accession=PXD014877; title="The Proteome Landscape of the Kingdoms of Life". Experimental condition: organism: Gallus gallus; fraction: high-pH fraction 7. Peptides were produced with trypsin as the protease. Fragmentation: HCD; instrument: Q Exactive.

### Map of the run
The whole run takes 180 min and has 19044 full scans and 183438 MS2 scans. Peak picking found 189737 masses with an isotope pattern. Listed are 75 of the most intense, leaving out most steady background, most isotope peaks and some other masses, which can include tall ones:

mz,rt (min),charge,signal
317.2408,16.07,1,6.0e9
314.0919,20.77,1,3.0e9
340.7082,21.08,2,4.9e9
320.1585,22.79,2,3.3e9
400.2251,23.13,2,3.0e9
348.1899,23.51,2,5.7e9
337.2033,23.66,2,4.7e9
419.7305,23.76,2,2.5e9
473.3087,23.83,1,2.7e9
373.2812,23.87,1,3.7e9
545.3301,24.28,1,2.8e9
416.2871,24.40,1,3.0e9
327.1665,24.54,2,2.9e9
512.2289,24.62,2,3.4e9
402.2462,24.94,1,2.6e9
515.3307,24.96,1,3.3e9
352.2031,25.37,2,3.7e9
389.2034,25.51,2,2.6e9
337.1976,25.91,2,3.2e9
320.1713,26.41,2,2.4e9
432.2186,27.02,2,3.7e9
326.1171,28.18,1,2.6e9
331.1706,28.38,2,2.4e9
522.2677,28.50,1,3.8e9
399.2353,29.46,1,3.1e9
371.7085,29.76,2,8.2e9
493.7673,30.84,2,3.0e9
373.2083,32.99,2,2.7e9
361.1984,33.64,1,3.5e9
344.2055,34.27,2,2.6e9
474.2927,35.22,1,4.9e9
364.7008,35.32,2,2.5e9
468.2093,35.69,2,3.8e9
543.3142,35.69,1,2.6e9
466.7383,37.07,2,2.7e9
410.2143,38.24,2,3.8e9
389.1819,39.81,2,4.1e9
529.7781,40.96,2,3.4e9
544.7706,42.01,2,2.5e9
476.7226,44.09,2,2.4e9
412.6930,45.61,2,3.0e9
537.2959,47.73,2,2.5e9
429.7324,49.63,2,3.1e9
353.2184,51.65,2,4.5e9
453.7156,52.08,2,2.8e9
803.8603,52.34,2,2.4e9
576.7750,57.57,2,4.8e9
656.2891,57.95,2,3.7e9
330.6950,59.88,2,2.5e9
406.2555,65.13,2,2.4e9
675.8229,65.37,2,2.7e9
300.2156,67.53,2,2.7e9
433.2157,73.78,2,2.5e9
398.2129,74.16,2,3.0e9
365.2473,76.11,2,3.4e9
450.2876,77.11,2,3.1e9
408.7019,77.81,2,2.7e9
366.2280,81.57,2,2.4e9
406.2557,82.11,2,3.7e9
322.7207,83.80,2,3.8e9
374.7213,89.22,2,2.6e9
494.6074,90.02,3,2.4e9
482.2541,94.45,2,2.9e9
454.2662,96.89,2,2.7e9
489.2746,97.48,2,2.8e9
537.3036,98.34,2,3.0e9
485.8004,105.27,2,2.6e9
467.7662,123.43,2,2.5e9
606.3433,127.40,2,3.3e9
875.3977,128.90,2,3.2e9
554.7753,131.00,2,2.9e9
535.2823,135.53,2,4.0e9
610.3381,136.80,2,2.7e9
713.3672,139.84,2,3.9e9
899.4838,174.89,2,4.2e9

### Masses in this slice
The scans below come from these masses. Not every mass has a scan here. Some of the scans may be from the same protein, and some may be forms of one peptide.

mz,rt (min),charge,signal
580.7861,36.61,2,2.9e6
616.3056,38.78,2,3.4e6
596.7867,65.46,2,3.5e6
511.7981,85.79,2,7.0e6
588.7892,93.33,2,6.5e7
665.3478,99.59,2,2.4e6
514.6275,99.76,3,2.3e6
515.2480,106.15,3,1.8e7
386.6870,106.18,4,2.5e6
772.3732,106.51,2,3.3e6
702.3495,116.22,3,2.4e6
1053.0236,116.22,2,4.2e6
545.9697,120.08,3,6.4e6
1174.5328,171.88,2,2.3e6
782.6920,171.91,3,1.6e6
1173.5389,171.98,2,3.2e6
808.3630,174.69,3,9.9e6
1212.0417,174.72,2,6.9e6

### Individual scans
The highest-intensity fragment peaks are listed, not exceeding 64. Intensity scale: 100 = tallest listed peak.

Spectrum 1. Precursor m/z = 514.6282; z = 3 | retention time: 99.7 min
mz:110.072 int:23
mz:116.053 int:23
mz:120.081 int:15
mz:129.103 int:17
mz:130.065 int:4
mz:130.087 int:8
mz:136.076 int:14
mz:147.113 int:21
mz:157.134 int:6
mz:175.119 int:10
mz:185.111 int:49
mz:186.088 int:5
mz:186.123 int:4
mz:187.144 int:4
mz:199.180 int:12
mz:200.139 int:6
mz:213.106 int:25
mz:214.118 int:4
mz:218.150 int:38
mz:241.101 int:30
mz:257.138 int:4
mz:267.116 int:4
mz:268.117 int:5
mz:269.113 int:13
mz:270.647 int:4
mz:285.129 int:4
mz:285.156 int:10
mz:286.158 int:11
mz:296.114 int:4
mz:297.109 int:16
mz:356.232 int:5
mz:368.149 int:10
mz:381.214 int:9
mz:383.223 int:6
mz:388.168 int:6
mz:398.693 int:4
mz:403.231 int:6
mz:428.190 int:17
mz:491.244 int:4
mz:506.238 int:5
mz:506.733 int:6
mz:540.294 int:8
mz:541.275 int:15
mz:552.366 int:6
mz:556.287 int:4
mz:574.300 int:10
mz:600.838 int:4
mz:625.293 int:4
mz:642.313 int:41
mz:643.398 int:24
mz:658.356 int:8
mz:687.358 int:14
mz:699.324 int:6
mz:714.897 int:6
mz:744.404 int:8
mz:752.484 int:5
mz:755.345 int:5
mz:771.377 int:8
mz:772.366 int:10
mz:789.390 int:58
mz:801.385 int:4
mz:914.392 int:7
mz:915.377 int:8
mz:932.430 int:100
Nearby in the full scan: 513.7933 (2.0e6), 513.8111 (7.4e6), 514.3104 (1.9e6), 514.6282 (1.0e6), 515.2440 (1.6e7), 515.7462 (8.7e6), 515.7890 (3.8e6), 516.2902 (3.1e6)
Putative IDs:
1. ILDGDLYHK[Carbamidomethyl]GLLK: 25%
2. ILDGDLYH[Carbamidomethyl]KGLLK: 10%
3. something unlisted: 65%
The peaks do not settle the modification site.
Fragment assignments, assuming the first: y1 = 147.11 | y3++ = 187.14 | y6 = 752.48 | y10++ = 600.84 | y11++ = 658.36 | y12++ = 714.90 | y1-H2O = 129.10 | y1-NH3 = 130.09 | b4-H2O = 381.21 | a2 = 199.18 | H immonium = 110.07 | Y immonium = 136.08

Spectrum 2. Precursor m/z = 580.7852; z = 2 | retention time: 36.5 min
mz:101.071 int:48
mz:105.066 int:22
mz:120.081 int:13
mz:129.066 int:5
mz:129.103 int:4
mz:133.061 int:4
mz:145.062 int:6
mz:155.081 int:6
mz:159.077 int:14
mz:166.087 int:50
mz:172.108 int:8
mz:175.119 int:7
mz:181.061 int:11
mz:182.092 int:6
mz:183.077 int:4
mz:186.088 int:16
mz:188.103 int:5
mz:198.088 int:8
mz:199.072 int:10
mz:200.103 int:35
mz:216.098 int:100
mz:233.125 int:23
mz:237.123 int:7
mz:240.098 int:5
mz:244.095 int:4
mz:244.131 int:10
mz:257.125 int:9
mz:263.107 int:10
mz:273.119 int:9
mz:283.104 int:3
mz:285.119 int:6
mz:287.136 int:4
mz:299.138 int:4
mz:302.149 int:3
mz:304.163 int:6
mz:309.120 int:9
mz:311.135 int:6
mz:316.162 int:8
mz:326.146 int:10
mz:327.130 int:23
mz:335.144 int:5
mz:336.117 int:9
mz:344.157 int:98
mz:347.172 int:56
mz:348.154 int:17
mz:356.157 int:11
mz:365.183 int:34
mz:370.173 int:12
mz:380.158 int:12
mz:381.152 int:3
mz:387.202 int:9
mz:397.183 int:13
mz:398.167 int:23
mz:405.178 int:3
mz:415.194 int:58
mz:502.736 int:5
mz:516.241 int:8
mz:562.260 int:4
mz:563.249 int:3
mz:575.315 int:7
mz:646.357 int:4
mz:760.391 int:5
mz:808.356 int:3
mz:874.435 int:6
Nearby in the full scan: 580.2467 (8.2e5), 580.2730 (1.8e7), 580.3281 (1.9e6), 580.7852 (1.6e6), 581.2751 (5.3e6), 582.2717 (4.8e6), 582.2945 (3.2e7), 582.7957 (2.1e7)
Putative IDs:
1. SGAANNASAELR: 99%
Fragment assignments: y1 = 175.12 | y5 = 575.32 | y6 = 646.36 | y7 = 760.39 | y8 = 874.44 | b2 = 145.06 | b3 = 216.10 | b4 = 287.14 | b3-H2O = 198.09 | a3 = 188.10

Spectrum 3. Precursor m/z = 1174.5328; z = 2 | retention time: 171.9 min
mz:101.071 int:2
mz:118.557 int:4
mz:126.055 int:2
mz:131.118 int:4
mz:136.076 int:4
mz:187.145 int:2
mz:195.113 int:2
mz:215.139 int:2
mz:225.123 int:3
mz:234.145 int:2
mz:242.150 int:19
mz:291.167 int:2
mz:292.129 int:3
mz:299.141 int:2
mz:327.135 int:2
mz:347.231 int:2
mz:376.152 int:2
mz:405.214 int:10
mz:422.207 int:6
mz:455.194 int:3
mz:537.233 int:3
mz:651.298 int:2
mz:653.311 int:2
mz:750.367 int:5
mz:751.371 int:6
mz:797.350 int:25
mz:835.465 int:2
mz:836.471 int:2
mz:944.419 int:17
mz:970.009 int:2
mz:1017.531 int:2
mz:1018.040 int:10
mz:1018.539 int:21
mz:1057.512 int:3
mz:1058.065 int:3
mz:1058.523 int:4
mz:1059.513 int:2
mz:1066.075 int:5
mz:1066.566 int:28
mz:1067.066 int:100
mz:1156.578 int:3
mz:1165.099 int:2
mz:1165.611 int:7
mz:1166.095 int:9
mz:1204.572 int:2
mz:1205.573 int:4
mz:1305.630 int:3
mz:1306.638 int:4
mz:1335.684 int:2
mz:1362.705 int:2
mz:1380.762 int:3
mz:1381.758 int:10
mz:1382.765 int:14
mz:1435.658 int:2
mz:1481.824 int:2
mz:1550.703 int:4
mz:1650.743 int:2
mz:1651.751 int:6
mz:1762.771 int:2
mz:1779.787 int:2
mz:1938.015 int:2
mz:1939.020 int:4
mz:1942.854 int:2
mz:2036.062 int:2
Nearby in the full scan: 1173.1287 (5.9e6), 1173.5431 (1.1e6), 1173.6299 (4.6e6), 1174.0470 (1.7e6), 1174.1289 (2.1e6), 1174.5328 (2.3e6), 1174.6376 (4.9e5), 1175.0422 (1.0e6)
Putative IDs:
1. IQYYQ[Deamidated]TDETFIFPYDMGSK with an M+1 precursor: 90%
Fragment assignments: y2 = 234.15 | y3 = 291.17 | y4 = 422.21 | y5 = 537.23 | y7 = 797.35 | y8 = 944.42 | y9 = 1057.51 | y10 = 1204.57 | y11 = 1305.63 | y11++ = 653.31 | y14 = 1650.74 | y15 = 1779.79 | y16 = 1942.85 | b2 = 242.15 | b3 = 405.21 | b12 = 1550.70 | y15-NH3 = 1762.77 | b2-NH3 = 225.12 | internal PYD = 376.15 | internal QYY = 455.19 | Q immonium = 101.07 | Y immonium = 136.08 | y9 isotope = 1058.52 | y10 isotope = 1205.57 | y11 isotope = 1306.64 | y14 isotope = 1651.75

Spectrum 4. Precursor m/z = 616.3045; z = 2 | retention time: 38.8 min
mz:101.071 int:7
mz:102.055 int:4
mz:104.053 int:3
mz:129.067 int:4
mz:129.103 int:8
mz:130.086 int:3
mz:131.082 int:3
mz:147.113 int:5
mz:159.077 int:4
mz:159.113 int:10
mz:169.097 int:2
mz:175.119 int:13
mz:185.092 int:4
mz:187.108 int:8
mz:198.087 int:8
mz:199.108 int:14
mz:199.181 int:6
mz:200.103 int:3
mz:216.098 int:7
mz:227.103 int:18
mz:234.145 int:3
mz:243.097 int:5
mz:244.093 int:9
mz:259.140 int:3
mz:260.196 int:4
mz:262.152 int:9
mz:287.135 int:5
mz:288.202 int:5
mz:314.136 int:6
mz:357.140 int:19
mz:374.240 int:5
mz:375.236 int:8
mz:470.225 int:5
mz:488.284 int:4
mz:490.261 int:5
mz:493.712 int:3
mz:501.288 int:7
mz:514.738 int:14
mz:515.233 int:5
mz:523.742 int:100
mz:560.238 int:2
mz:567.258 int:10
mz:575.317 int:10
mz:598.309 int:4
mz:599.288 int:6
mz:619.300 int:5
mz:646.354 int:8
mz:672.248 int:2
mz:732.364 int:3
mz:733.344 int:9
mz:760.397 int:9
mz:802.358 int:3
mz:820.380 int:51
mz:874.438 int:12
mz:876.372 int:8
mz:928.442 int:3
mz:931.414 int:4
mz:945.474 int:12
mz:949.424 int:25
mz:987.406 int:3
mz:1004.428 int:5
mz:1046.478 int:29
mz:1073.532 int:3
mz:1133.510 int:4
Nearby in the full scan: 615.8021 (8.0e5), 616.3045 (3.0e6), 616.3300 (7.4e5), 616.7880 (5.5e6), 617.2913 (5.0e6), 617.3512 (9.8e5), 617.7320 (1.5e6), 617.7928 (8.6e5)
Compared with scan 2, this peptide measures about 71.04 Da heavier. The peaks in common include that scan's y1, y5, y6, y7 and y8. Moved by the same mass: scan 2's b2 to 216.10 (b3 here), b3 to 287.14 (b4 here).
Putative IDs:
1. ASGAANNASAELR: 99%
Fragment assignments: y1 = 175.12 | y2 = 288.20 | y4 = 488.28 | y5 = 575.32 | y6 = 646.35 | y7 = 760.40 | y8 = 874.44 | y9 = 945.47 | y11 = 1073.53 | b2 = 159.08 | b3 = 216.10 | b4 = 287.14 | y9-NH3 = 928.44 | b3-H2O = 198.09 | a2 = 131.08 | a4 = 259.14 | E immonium = 102.06

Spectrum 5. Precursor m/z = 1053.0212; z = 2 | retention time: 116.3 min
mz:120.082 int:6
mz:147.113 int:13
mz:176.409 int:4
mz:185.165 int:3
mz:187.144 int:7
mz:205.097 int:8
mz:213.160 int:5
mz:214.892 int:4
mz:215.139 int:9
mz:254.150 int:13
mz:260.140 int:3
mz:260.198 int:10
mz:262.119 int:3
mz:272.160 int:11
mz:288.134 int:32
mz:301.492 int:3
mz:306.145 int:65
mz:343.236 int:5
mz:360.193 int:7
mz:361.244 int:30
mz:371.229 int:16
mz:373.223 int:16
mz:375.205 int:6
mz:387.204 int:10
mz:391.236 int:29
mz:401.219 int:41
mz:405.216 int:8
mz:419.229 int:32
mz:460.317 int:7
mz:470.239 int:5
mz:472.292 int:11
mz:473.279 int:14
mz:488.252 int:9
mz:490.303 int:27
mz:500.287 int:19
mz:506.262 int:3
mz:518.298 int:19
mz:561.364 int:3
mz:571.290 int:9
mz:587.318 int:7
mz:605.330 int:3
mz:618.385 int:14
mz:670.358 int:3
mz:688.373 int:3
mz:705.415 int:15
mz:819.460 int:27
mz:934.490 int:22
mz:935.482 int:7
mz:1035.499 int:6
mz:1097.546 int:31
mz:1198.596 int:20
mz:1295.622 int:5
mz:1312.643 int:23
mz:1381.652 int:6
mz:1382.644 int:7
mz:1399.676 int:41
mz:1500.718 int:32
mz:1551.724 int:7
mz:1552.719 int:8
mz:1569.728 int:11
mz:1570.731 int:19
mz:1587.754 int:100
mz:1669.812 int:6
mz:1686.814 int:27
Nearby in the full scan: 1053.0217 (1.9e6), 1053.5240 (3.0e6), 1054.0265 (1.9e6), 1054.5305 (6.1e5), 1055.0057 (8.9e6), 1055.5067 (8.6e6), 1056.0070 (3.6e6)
Putative IDs:
1. FGTLVSTSNTYDNSGTVTIK: 99%
Fragment assignments: y1 = 147.11 | y2 = 260.20 | y3 = 361.24 | y4 = 460.32 | y5 = 561.36 | y6 = 618.39 | y7 = 705.42 | y8 = 819.46 | y9 = 934.49 | y10 = 1097.55 | y11 = 1198.60 | y12 = 1312.64 | y13 = 1399.68 | y14 = 1500.72 | y15 = 1587.75 | y16 = 1686.81 | b2 = 205.10 | b3 = 306.15 | b4 = 419.23 | b5 = 518.30 | b6 = 605.33 | y3-H2O = 343.24 | y12-NH3 = 1295.62 | y13-H2O = 1381.65 | y15-H2O = 1569.73 | y15-NH3 = 1570.73 | y16-NH3 = 1669.81 | b3-H2O = 288.13 | b4-H2O = 401.22 | b5-H2O = 500.29 | b6-H2O = 587.32 | b7-H2O = 688.37 | b13-H2O = 1382.64 | a4 = 391.24 | a5 = 490.30 | internal LV-CO = 185.17 | internal TL-CO = 187.14 | internal LV = 213.16 | internal TL = 215.14 | internal GTL-H2O = 254.15 | internal GTL = 272.16 | internal GTLV = 371.23 | F immonium = 120.08

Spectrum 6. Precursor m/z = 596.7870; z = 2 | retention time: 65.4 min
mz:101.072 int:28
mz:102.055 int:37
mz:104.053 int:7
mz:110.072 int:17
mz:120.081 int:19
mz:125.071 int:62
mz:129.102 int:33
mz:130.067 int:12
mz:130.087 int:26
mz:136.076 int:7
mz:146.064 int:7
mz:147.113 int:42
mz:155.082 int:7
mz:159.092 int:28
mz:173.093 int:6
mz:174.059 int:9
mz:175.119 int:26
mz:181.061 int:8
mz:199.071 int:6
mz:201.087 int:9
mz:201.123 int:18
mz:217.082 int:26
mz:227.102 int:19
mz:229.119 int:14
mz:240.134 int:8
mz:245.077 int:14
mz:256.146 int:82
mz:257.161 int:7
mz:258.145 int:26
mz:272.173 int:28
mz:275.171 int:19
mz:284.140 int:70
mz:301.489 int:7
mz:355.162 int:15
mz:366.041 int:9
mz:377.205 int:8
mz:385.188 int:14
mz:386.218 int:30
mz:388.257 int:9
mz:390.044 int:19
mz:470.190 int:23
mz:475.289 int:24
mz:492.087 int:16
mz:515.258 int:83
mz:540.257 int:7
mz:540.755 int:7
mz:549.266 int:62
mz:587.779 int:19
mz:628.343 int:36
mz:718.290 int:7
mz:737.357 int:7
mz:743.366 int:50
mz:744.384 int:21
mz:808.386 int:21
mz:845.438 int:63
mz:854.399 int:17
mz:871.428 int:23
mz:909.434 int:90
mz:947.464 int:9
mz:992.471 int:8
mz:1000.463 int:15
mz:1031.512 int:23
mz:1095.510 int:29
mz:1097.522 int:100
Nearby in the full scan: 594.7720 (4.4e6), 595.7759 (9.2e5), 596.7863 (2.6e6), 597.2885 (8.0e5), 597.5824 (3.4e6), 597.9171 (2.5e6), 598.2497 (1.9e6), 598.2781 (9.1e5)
Putative IDs:
1. PWTAM[Oxidation]DSLQK: 99%
Fragment assignments: y1 = 147.11 | y2 = 275.17 | y3 = 388.26 | y4 = 475.29 | y6 = 737.36 | y7 = 808.39 | y8 = 909.43 | y9 = 1095.51 | b2 = 284.14 | b3 = 385.19 | b6 = 718.29 | y1-H2O = 129.10 | y1-NH3 = 130.09 | y2-H2O = 257.16 | y2-NH3 = 258.15 | y8-CH4SO = 845.44 | y9-CH4SO = 1031.51 | a2 = 256.15 | precursor-H2O++ = 587.78 | Q immonium = 101.07 | M immonium = 104.05 | W immonium = 159.09

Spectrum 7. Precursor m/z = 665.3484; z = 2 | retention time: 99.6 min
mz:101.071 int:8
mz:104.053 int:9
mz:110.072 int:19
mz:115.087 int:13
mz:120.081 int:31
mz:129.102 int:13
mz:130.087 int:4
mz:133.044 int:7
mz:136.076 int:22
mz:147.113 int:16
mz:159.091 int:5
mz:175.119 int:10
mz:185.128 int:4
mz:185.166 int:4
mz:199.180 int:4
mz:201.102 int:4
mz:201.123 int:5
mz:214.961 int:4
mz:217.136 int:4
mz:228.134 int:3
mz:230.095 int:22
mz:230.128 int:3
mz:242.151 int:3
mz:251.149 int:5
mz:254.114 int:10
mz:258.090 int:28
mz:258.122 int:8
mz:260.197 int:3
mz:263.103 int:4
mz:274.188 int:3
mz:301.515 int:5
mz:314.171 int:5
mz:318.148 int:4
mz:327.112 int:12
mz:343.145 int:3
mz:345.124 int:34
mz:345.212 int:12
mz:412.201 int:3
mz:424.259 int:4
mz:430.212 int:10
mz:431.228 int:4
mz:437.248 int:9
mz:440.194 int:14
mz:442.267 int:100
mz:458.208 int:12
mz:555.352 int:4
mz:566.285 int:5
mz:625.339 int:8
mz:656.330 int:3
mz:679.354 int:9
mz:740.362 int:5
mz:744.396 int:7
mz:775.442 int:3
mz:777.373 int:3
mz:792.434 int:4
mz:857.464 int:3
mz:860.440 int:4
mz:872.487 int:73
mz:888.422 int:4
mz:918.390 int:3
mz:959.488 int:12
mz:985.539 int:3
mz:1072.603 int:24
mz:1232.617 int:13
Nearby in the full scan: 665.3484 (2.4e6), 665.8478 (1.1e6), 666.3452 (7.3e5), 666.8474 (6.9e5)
Putative IDs:
1. PC[Carbamidomethyl]SLPGYLPPTK: 99%
Fragment assignments: y1 = 147.11 | y3 = 345.21 | y4 = 442.27 | y5 = 555.35 | y7 = 775.44 | y8 = 872.49 | y10 = 1072.60 | y11 = 1232.62 | b2 = 258.09 | b3 = 345.12 | b4 = 458.21 | b8 = 888.42 | y1-H2O = 129.10 | y1-NH3 = 130.09 | y4-H2O = 424.26 | b3-H2O = 327.11 | b4-H2O = 440.19 | a2 = 230.10 | a4 = 430.21 | precursor-H2O++ = 656.33 | internal SL = 201.12 | internal PGY = 318.15 | internal LPGY = 431.23 | internal PGYLPP = 625.34 | C(cam) immonium = 133.04 | Y immonium = 136.08

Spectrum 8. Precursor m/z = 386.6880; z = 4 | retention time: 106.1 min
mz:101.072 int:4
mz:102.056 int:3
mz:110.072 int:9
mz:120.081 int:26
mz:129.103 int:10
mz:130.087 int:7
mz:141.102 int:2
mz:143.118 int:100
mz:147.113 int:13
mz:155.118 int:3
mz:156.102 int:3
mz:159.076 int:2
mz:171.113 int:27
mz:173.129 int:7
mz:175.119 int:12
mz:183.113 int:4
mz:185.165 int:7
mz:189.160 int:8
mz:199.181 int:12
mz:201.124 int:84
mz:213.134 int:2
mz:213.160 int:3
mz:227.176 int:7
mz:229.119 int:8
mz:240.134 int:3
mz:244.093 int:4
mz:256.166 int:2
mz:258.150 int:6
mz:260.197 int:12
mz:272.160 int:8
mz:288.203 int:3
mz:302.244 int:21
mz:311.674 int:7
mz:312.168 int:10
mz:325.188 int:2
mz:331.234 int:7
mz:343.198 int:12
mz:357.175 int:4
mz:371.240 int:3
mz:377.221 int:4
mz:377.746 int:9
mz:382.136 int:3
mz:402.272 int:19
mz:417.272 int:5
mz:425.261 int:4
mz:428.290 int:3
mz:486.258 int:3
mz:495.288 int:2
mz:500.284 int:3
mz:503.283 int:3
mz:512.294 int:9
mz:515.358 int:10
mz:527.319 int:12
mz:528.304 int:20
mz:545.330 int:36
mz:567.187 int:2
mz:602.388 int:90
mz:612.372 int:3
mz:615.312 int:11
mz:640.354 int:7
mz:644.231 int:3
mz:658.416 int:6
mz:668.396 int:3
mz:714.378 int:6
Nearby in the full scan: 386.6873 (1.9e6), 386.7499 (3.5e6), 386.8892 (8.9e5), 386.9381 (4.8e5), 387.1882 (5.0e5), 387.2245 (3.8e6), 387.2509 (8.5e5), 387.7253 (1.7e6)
Putative IDs:
1. DEHFDFIQSHIR: 85%
2. something unlisted: 15%
Fragment assignments: y1 = 175.12 | y2 = 288.20 | y3 = 425.26 | y3++ = 213.13 | y4 = 512.29 | y5 = 640.35 | y6++ = 377.22 | b3 = 382.14 | b5 = 644.23 | y5-H2O++ = 311.67 | y5-NH3++ = 312.17 | Q immonium = 101.07 | E immonium = 102.06 | H immonium = 110.07 | F immonium = 120.08

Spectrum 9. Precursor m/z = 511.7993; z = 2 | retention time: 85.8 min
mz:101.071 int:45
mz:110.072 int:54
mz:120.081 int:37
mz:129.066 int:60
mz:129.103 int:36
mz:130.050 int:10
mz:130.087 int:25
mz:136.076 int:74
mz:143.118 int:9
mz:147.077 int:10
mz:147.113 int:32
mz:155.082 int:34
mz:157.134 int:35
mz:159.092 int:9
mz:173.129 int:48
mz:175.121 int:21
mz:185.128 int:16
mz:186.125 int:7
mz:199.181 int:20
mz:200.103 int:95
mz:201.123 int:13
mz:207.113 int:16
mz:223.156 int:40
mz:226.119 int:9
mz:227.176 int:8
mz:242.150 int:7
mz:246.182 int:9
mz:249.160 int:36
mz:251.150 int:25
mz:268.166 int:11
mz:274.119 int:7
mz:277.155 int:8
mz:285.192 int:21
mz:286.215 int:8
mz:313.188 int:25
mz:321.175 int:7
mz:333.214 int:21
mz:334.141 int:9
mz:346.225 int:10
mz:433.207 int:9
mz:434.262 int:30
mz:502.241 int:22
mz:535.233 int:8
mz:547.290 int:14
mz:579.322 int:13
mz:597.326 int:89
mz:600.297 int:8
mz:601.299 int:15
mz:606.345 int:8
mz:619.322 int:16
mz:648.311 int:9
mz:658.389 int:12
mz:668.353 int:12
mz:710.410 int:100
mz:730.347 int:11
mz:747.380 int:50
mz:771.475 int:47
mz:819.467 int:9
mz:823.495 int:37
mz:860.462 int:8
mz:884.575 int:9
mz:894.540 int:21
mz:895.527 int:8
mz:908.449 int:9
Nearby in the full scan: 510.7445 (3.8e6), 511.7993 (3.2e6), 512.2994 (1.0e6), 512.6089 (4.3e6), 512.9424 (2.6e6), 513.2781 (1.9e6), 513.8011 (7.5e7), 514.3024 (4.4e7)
Putative IDs:
1. GAALIYTSVK: 99%
Fragment assignments: y1 = 147.11 | y2 = 246.18 | y3 = 333.21 | y4 = 434.26 | y5 = 597.33 | y6 = 710.41 | y7 = 823.50 | y8 = 894.54 | b2 = 129.07 | b3 = 200.10 | b4 = 313.19 | y1-H2O = 129.10 | y1-NH3 = 130.09 | a2 = 101.07 | a4 = 285.19 | internal AL-CO = 157.13 | internal AL = 185.13 | internal LI-CO = 199.18 | internal LI = 227.18 | internal IY-CO = 249.16 | internal IY = 277.16 | Y immonium = 136.08

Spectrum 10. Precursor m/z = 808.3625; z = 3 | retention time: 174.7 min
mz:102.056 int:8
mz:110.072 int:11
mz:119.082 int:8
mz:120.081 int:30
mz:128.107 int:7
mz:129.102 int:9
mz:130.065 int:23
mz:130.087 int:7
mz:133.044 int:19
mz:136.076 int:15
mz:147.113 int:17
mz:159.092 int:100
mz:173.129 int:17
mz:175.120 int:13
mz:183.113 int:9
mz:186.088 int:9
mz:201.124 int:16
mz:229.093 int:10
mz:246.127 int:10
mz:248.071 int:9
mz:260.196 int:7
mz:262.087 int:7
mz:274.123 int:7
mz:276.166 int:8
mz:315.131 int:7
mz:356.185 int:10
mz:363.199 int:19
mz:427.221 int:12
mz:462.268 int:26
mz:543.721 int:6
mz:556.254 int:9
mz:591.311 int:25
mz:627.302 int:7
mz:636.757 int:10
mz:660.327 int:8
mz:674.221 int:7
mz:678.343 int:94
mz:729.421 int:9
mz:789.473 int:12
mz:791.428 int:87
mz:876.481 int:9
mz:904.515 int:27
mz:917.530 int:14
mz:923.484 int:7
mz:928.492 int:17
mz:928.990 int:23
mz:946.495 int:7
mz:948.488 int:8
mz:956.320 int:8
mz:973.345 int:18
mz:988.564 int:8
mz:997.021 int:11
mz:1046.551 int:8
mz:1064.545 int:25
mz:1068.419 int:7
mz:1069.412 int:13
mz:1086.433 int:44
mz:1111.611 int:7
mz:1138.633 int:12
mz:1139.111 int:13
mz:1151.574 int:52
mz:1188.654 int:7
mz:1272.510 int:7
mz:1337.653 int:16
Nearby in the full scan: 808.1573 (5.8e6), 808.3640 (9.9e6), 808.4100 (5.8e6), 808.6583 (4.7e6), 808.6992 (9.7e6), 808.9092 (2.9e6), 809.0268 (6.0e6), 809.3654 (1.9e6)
Putative IDs:
1. AGGEEDDGQNLWSC[Carbamidomethyl]ILSEVSTR: 99%
Fragment assignments: y1 = 175.12 | y2 = 276.17 | y3 = 363.20 | y4 = 462.27 | y5 = 591.31 | y6 = 678.34 | y7 = 791.43 | y8 = 904.52 | y9 = 1064.55 | y10 = 1151.57 | y11 = 1337.65 | b3 = 186.09 | b4 = 315.13 | b7 = 674.22 | b10 = 973.35 | b11 = 1086.43 | b12 = 1272.51 | y6-H2O = 660.33 | b10-NH3 = 956.32 | b11-H2O = 1068.42 | b11-NH3 = 1069.41 | internal LS-CO = 173.13 | internal LS-H2O = 183.11 | internal LS = 201.12 | internal C[Carbamidomethyl]I-CO = 246.13 | internal SC[Carbamidomethyl] = 248.07 | internal C[Carbamidomethyl]I = 274.12 | E immonium = 102.06 | C(cam) immonium = 133.04 | W immonium = 159.09

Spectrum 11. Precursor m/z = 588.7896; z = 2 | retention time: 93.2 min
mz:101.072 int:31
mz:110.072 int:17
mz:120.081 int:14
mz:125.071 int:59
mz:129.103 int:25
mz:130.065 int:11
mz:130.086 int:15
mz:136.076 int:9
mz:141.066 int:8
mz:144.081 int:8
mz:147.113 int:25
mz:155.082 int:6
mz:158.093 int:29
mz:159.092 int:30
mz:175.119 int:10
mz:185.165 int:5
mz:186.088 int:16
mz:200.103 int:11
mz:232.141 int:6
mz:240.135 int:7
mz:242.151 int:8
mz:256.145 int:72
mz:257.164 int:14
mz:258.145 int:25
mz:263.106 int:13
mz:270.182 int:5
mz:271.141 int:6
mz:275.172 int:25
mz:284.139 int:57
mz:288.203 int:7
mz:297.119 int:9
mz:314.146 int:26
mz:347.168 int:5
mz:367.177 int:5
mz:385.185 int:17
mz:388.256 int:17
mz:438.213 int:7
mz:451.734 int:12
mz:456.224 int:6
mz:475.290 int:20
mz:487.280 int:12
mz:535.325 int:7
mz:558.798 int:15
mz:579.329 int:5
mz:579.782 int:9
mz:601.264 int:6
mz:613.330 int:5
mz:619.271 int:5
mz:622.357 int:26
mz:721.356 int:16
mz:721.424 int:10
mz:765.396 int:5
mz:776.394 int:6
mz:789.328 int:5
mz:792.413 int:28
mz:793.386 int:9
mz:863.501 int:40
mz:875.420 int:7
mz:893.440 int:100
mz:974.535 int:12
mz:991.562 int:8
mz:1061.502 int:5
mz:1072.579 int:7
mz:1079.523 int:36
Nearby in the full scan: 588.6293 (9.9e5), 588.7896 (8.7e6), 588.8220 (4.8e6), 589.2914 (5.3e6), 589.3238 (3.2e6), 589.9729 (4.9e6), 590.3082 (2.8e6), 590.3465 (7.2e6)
Against scan 6, this peptide measures about 15.99 Da lighter. Shared peaks include that scan's b2, b3, y1, y2, y3 and y4. Moved by the same mass: that scan's y6 to 721.36, y8 to 893.44, y9 to 1079.52.
Putative IDs:
1. PWTAMDSLQK: 99%
Fragment assignments: y1 = 147.11 | y2 = 275.17 | y3 = 388.26 | y4 = 475.29 | y6 = 721.36 | y8 = 893.44 | y9 = 1079.52 | b2 = 284.14 | b3 = 385.19 | b4 = 456.22 | b7 = 789.33 | y1-H2O = 129.10 | y1-NH3 = 130.09 | y2-H2O = 257.16 | y2-NH3 = 258.15 | y8-H2O = 875.42 | y9-H2O = 1061.50 | b3-H2O = 367.18 | b4-H2O = 438.21 | a2 = 256.15 | precursor-H2O++ = 579.78 | internal LQ = 242.15 | Q immonium = 101.07 | W immonium = 159.09

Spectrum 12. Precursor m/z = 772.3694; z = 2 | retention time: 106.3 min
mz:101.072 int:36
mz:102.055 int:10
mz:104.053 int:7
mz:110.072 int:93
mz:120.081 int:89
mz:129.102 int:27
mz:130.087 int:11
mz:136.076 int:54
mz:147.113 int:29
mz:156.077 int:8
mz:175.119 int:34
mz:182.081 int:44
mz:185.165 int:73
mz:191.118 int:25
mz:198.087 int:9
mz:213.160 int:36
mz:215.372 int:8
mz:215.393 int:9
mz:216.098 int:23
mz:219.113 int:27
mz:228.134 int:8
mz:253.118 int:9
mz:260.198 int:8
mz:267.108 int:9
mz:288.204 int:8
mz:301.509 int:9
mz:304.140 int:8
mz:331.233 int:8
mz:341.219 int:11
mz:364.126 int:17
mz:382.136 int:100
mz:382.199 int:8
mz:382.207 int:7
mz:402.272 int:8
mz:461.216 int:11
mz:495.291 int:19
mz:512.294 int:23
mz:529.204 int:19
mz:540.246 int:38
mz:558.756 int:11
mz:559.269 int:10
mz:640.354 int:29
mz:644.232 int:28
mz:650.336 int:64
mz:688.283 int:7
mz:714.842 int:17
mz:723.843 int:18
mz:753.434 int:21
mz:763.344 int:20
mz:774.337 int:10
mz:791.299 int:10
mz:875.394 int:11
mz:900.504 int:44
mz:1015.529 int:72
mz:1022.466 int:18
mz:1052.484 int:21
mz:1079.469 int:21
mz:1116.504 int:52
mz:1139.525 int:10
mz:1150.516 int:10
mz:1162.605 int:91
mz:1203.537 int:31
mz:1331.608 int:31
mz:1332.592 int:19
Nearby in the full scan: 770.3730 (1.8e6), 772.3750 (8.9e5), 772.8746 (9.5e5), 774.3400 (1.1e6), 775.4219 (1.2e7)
Same neutral mass as scan 8, in a different charge state and at about the same time. The peaks in common include scan 8's b3, b5, y1, y2, y4 and y5.
Putative IDs:
1. DEHFDFIQSHIR: 95%
Fragment assignments: y1 = 175.12 | y2 = 288.20 | y4 = 512.29 | y5 = 640.35 | y6 = 753.43 | y7 = 900.50 | y8 = 1015.53 | y9 = 1162.61 | y10++ = 650.34 | b3 = 382.14 | b4 = 529.20 | b5 = 644.23 | b6 = 791.30 | b3-H2O = 364.13 | internal QS-H2O = 198.09 | internal QS = 216.10 | internal EH = 267.11 | Q immonium = 101.07 | E immonium = 102.06 | H immonium = 110.07 | F immonium = 120.08

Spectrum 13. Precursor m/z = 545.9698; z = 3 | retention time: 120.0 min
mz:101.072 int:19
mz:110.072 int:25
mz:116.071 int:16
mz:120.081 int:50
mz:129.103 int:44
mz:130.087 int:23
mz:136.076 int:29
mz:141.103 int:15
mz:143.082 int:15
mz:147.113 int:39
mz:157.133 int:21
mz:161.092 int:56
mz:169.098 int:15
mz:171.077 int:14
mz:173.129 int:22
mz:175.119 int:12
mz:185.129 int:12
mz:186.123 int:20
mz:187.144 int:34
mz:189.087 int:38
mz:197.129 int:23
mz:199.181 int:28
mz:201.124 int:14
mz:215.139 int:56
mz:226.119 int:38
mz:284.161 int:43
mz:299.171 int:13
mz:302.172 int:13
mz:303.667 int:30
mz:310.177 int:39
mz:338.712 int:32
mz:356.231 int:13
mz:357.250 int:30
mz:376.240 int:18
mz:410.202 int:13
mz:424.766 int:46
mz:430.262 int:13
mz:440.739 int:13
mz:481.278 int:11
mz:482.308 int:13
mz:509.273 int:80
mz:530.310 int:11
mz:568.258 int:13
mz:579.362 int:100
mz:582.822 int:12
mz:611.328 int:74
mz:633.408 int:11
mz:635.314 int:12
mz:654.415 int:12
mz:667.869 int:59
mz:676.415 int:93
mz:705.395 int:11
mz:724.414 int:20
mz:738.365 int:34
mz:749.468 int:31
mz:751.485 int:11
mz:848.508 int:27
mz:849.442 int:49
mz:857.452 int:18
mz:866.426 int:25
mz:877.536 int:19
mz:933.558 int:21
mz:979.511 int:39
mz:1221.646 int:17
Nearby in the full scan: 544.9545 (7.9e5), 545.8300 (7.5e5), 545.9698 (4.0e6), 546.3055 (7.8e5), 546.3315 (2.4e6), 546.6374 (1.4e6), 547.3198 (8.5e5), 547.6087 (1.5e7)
Putative IDs:
1. TSLIGK[Carbamidomethyl]IQGIEEYK: 90%
Fragment assignments: y1 = 147.11 | y2 = 310.18 | y4 = 568.26 | y6 = 738.37 | y7 = 866.43 | y8 = 979.51 | y9++ = 582.82 | y10 = 1221.65 | y10++ = 611.33 | y11++ = 667.87 | y12++ = 724.41 | b2 = 189.09 | b3 = 302.17 | y1-H2O = 129.10 | y1-NH3 = 130.09 | b2-H2O = 171.08 | b3-H2O = 284.16 | a2 = 161.09 | internal IQG = 299.17 | internal IGK[Carbamidomethyl] = 356.23 | Q immonium = 101.07 | Y immonium = 136.08

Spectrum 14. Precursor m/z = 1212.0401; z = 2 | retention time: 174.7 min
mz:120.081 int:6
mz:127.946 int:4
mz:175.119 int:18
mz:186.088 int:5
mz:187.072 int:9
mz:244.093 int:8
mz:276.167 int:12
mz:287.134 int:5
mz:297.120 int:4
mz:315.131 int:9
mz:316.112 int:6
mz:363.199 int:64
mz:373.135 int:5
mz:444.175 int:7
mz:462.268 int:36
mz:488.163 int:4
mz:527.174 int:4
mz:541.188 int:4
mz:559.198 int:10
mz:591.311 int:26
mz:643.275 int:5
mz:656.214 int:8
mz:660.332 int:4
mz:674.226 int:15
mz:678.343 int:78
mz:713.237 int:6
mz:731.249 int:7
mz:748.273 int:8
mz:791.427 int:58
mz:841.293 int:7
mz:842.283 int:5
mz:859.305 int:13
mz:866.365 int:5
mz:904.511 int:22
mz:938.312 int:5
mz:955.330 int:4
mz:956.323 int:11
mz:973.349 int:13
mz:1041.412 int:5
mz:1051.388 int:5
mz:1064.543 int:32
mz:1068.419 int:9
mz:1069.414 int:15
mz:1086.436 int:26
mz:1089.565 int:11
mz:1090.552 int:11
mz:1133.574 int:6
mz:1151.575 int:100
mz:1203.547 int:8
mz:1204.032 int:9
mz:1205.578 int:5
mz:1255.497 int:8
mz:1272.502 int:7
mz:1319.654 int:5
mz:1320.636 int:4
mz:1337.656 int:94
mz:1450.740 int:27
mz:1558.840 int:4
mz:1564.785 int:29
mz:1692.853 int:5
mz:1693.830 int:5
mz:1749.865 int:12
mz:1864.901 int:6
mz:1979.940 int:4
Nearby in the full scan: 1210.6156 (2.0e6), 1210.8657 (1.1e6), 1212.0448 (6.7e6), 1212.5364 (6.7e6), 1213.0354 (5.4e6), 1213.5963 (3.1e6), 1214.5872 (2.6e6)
Same neutral mass as scan 10, at another charge and at about the same time. Recurring here: scan 10's y4, y5, y6, y7, y8, y9, y10 and y11.
Putative IDs:
1. AGGEEDDGQNLWSC[Carbamidomethyl]ILSEVSTR: 99%
Fragment assignments: y1 = 175.12 | y2 = 276.17 | y3 = 363.20 | y4 = 462.27 | y5 = 591.31 | y6 = 678.34 | y7 = 791.43 | y8 = 904.51 | y9 = 1064.54 | y10 = 1151.58 | y11 = 1337.66 | y12 = 1450.74 | y13 = 1564.79 | y14 = 1692.85 | y15 = 1749.87 | y16 = 1864.90 | b3 = 186.09 | b4 = 315.13 | b5 = 444.18 | b6 = 559.20 | b7 = 674.23 | b8 = 731.25 | b9 = 859.31 | b10 = 973.35 | b11 = 1086.44 | y6-H2O = 660.33 | y10-H2O = 1133.57 | y11-H2O = 1319.65 | y11-NH3 = 1320.64 | b4-H2O = 297.12 | b6-H2O = 541.19 | b7-H2O = 656.21 | b8-H2O = 713.24 | b9-H2O = 841.29 | b9-NH3 = 842.28 | b10-NH3 = 956.32 | b11-H2O = 1068.42 | b11-NH3 = 1069.41 | b12-NH3 = 1255.50 | a4 = 287.13 | internal GE = 187.07 | internal GGE = 244.09 | internal GEE = 316.11 | internal GGEE = 373.14

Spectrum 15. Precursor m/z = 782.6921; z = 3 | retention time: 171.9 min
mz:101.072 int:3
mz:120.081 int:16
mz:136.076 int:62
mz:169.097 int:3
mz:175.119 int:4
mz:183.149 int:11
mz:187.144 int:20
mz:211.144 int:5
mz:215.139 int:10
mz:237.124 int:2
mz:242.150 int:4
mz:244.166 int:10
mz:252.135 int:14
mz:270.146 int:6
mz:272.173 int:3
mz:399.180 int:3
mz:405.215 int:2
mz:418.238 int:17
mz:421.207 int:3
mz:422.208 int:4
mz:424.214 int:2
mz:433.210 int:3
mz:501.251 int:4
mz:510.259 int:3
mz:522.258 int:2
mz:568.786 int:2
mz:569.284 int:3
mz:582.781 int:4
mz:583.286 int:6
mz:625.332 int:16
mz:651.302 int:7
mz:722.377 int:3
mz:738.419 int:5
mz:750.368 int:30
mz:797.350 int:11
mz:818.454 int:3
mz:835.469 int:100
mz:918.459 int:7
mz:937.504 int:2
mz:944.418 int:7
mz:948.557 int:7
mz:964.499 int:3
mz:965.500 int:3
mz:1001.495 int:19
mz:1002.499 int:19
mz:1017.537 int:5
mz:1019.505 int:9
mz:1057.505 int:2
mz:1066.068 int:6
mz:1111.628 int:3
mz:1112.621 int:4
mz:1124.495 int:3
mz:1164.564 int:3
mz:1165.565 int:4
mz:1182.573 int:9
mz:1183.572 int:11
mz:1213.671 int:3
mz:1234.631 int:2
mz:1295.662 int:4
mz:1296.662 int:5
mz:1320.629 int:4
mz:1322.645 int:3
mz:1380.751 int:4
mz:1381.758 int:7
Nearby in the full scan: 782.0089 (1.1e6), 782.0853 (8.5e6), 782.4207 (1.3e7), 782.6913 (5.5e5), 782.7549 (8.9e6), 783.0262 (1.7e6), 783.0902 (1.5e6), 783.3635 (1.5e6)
Putative IDs:
1. IQYYQTDETFIFPYDMGSK: 90%
Fragment assignments: y4 = 422.21 | y7 = 797.35 | y7++ = 399.18 | y8 = 944.42 | y9 = 1057.51 | b2 = 242.15 | b3 = 405.22 | b9-H2O = 1124.50 | Q immonium = 101.07 | F immonium = 120.08 | Y immonium = 136.08
Further peaks fit a co-eluting peptide: TIPPPETEVPATYIPISVTYR [z=3] - y1 = 175.12 | b2 = 215.14 | y5 = 625.33 | y6 = 738.42 | y7 = 835.47 | y8 = 948.56 | b9 = 964.50 | y12 = 1380.75

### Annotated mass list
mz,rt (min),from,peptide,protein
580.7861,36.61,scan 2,SGAANNASAELR,DYNC1LI1
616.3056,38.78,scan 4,ASGAANNASAELR,DYNC1LI1
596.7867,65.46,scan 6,PWTAM[Oxidation]DSLQK,DYNC1LI1
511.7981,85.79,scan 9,GAALIYTSVK,DYNC1LI1 (or a close relative)
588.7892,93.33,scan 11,PWTAMDSLQK,DYNC1LI1
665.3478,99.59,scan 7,PC[Carbamidomethyl]SLPGYLPPTK,PIAS1
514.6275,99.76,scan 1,ILDGDLYHK[Carbamidomethyl]GLLK (only a guess),"DYNC1LI1 (or a close relative), if the peptide is right"
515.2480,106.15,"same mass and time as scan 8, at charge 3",DEHFDFIQSHIR,DYNC1LI1
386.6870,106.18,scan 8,DEHFDFIQSHIR,DYNC1LI1
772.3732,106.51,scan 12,DEHFDFIQSHIR,DYNC1LI1
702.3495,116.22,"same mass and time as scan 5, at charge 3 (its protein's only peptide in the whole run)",FGTLVSTSNTYDNSGTVTIK,TPK1 (rests on one peptide)
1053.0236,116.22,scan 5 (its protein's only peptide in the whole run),FGTLVSTSNTYDNSGTVTIK,TPK1 (rests on one peptide)
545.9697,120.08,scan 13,TSLIGK[Carbamidomethyl]IQGIEEYK,DYNC1LI1
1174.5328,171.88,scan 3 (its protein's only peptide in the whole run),IQYYQ[Deamidated]TDETFIFPYDMGSK with an M+1 precursor,ZDHHC6 (rests on one peptide)
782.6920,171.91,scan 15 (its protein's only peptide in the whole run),IQYYQTDETFIFPYDMGSK,ZDHHC6 (rests on one peptide)
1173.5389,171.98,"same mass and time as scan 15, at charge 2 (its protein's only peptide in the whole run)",IQYYQTDETFIFPYDMGSK,ZDHHC6 (rests on one peptide)
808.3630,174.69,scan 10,AGGEEDDGQNLWSC[Carbamidomethyl]ILSEVSTR,DYNC1LI1
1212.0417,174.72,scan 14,AGGEEDDGQNLWSC[Carbamidomethyl]ILSEVSTR,DYNC1LI1

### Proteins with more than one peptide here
- Scans 2, 4, 6, 8, 9, 10, 11, 12, 13 and 14: 7 peptides of Cytoplasmic dynein 1 light intermediate chain 1 (DYNC1LI1, Q90828). These scans cover residues 15-49, 71-84, 145-154, 251-262 and 269-278 of its 515 residues. 1 of the peptides could also come from a close relative. Scan 1 may belong here too.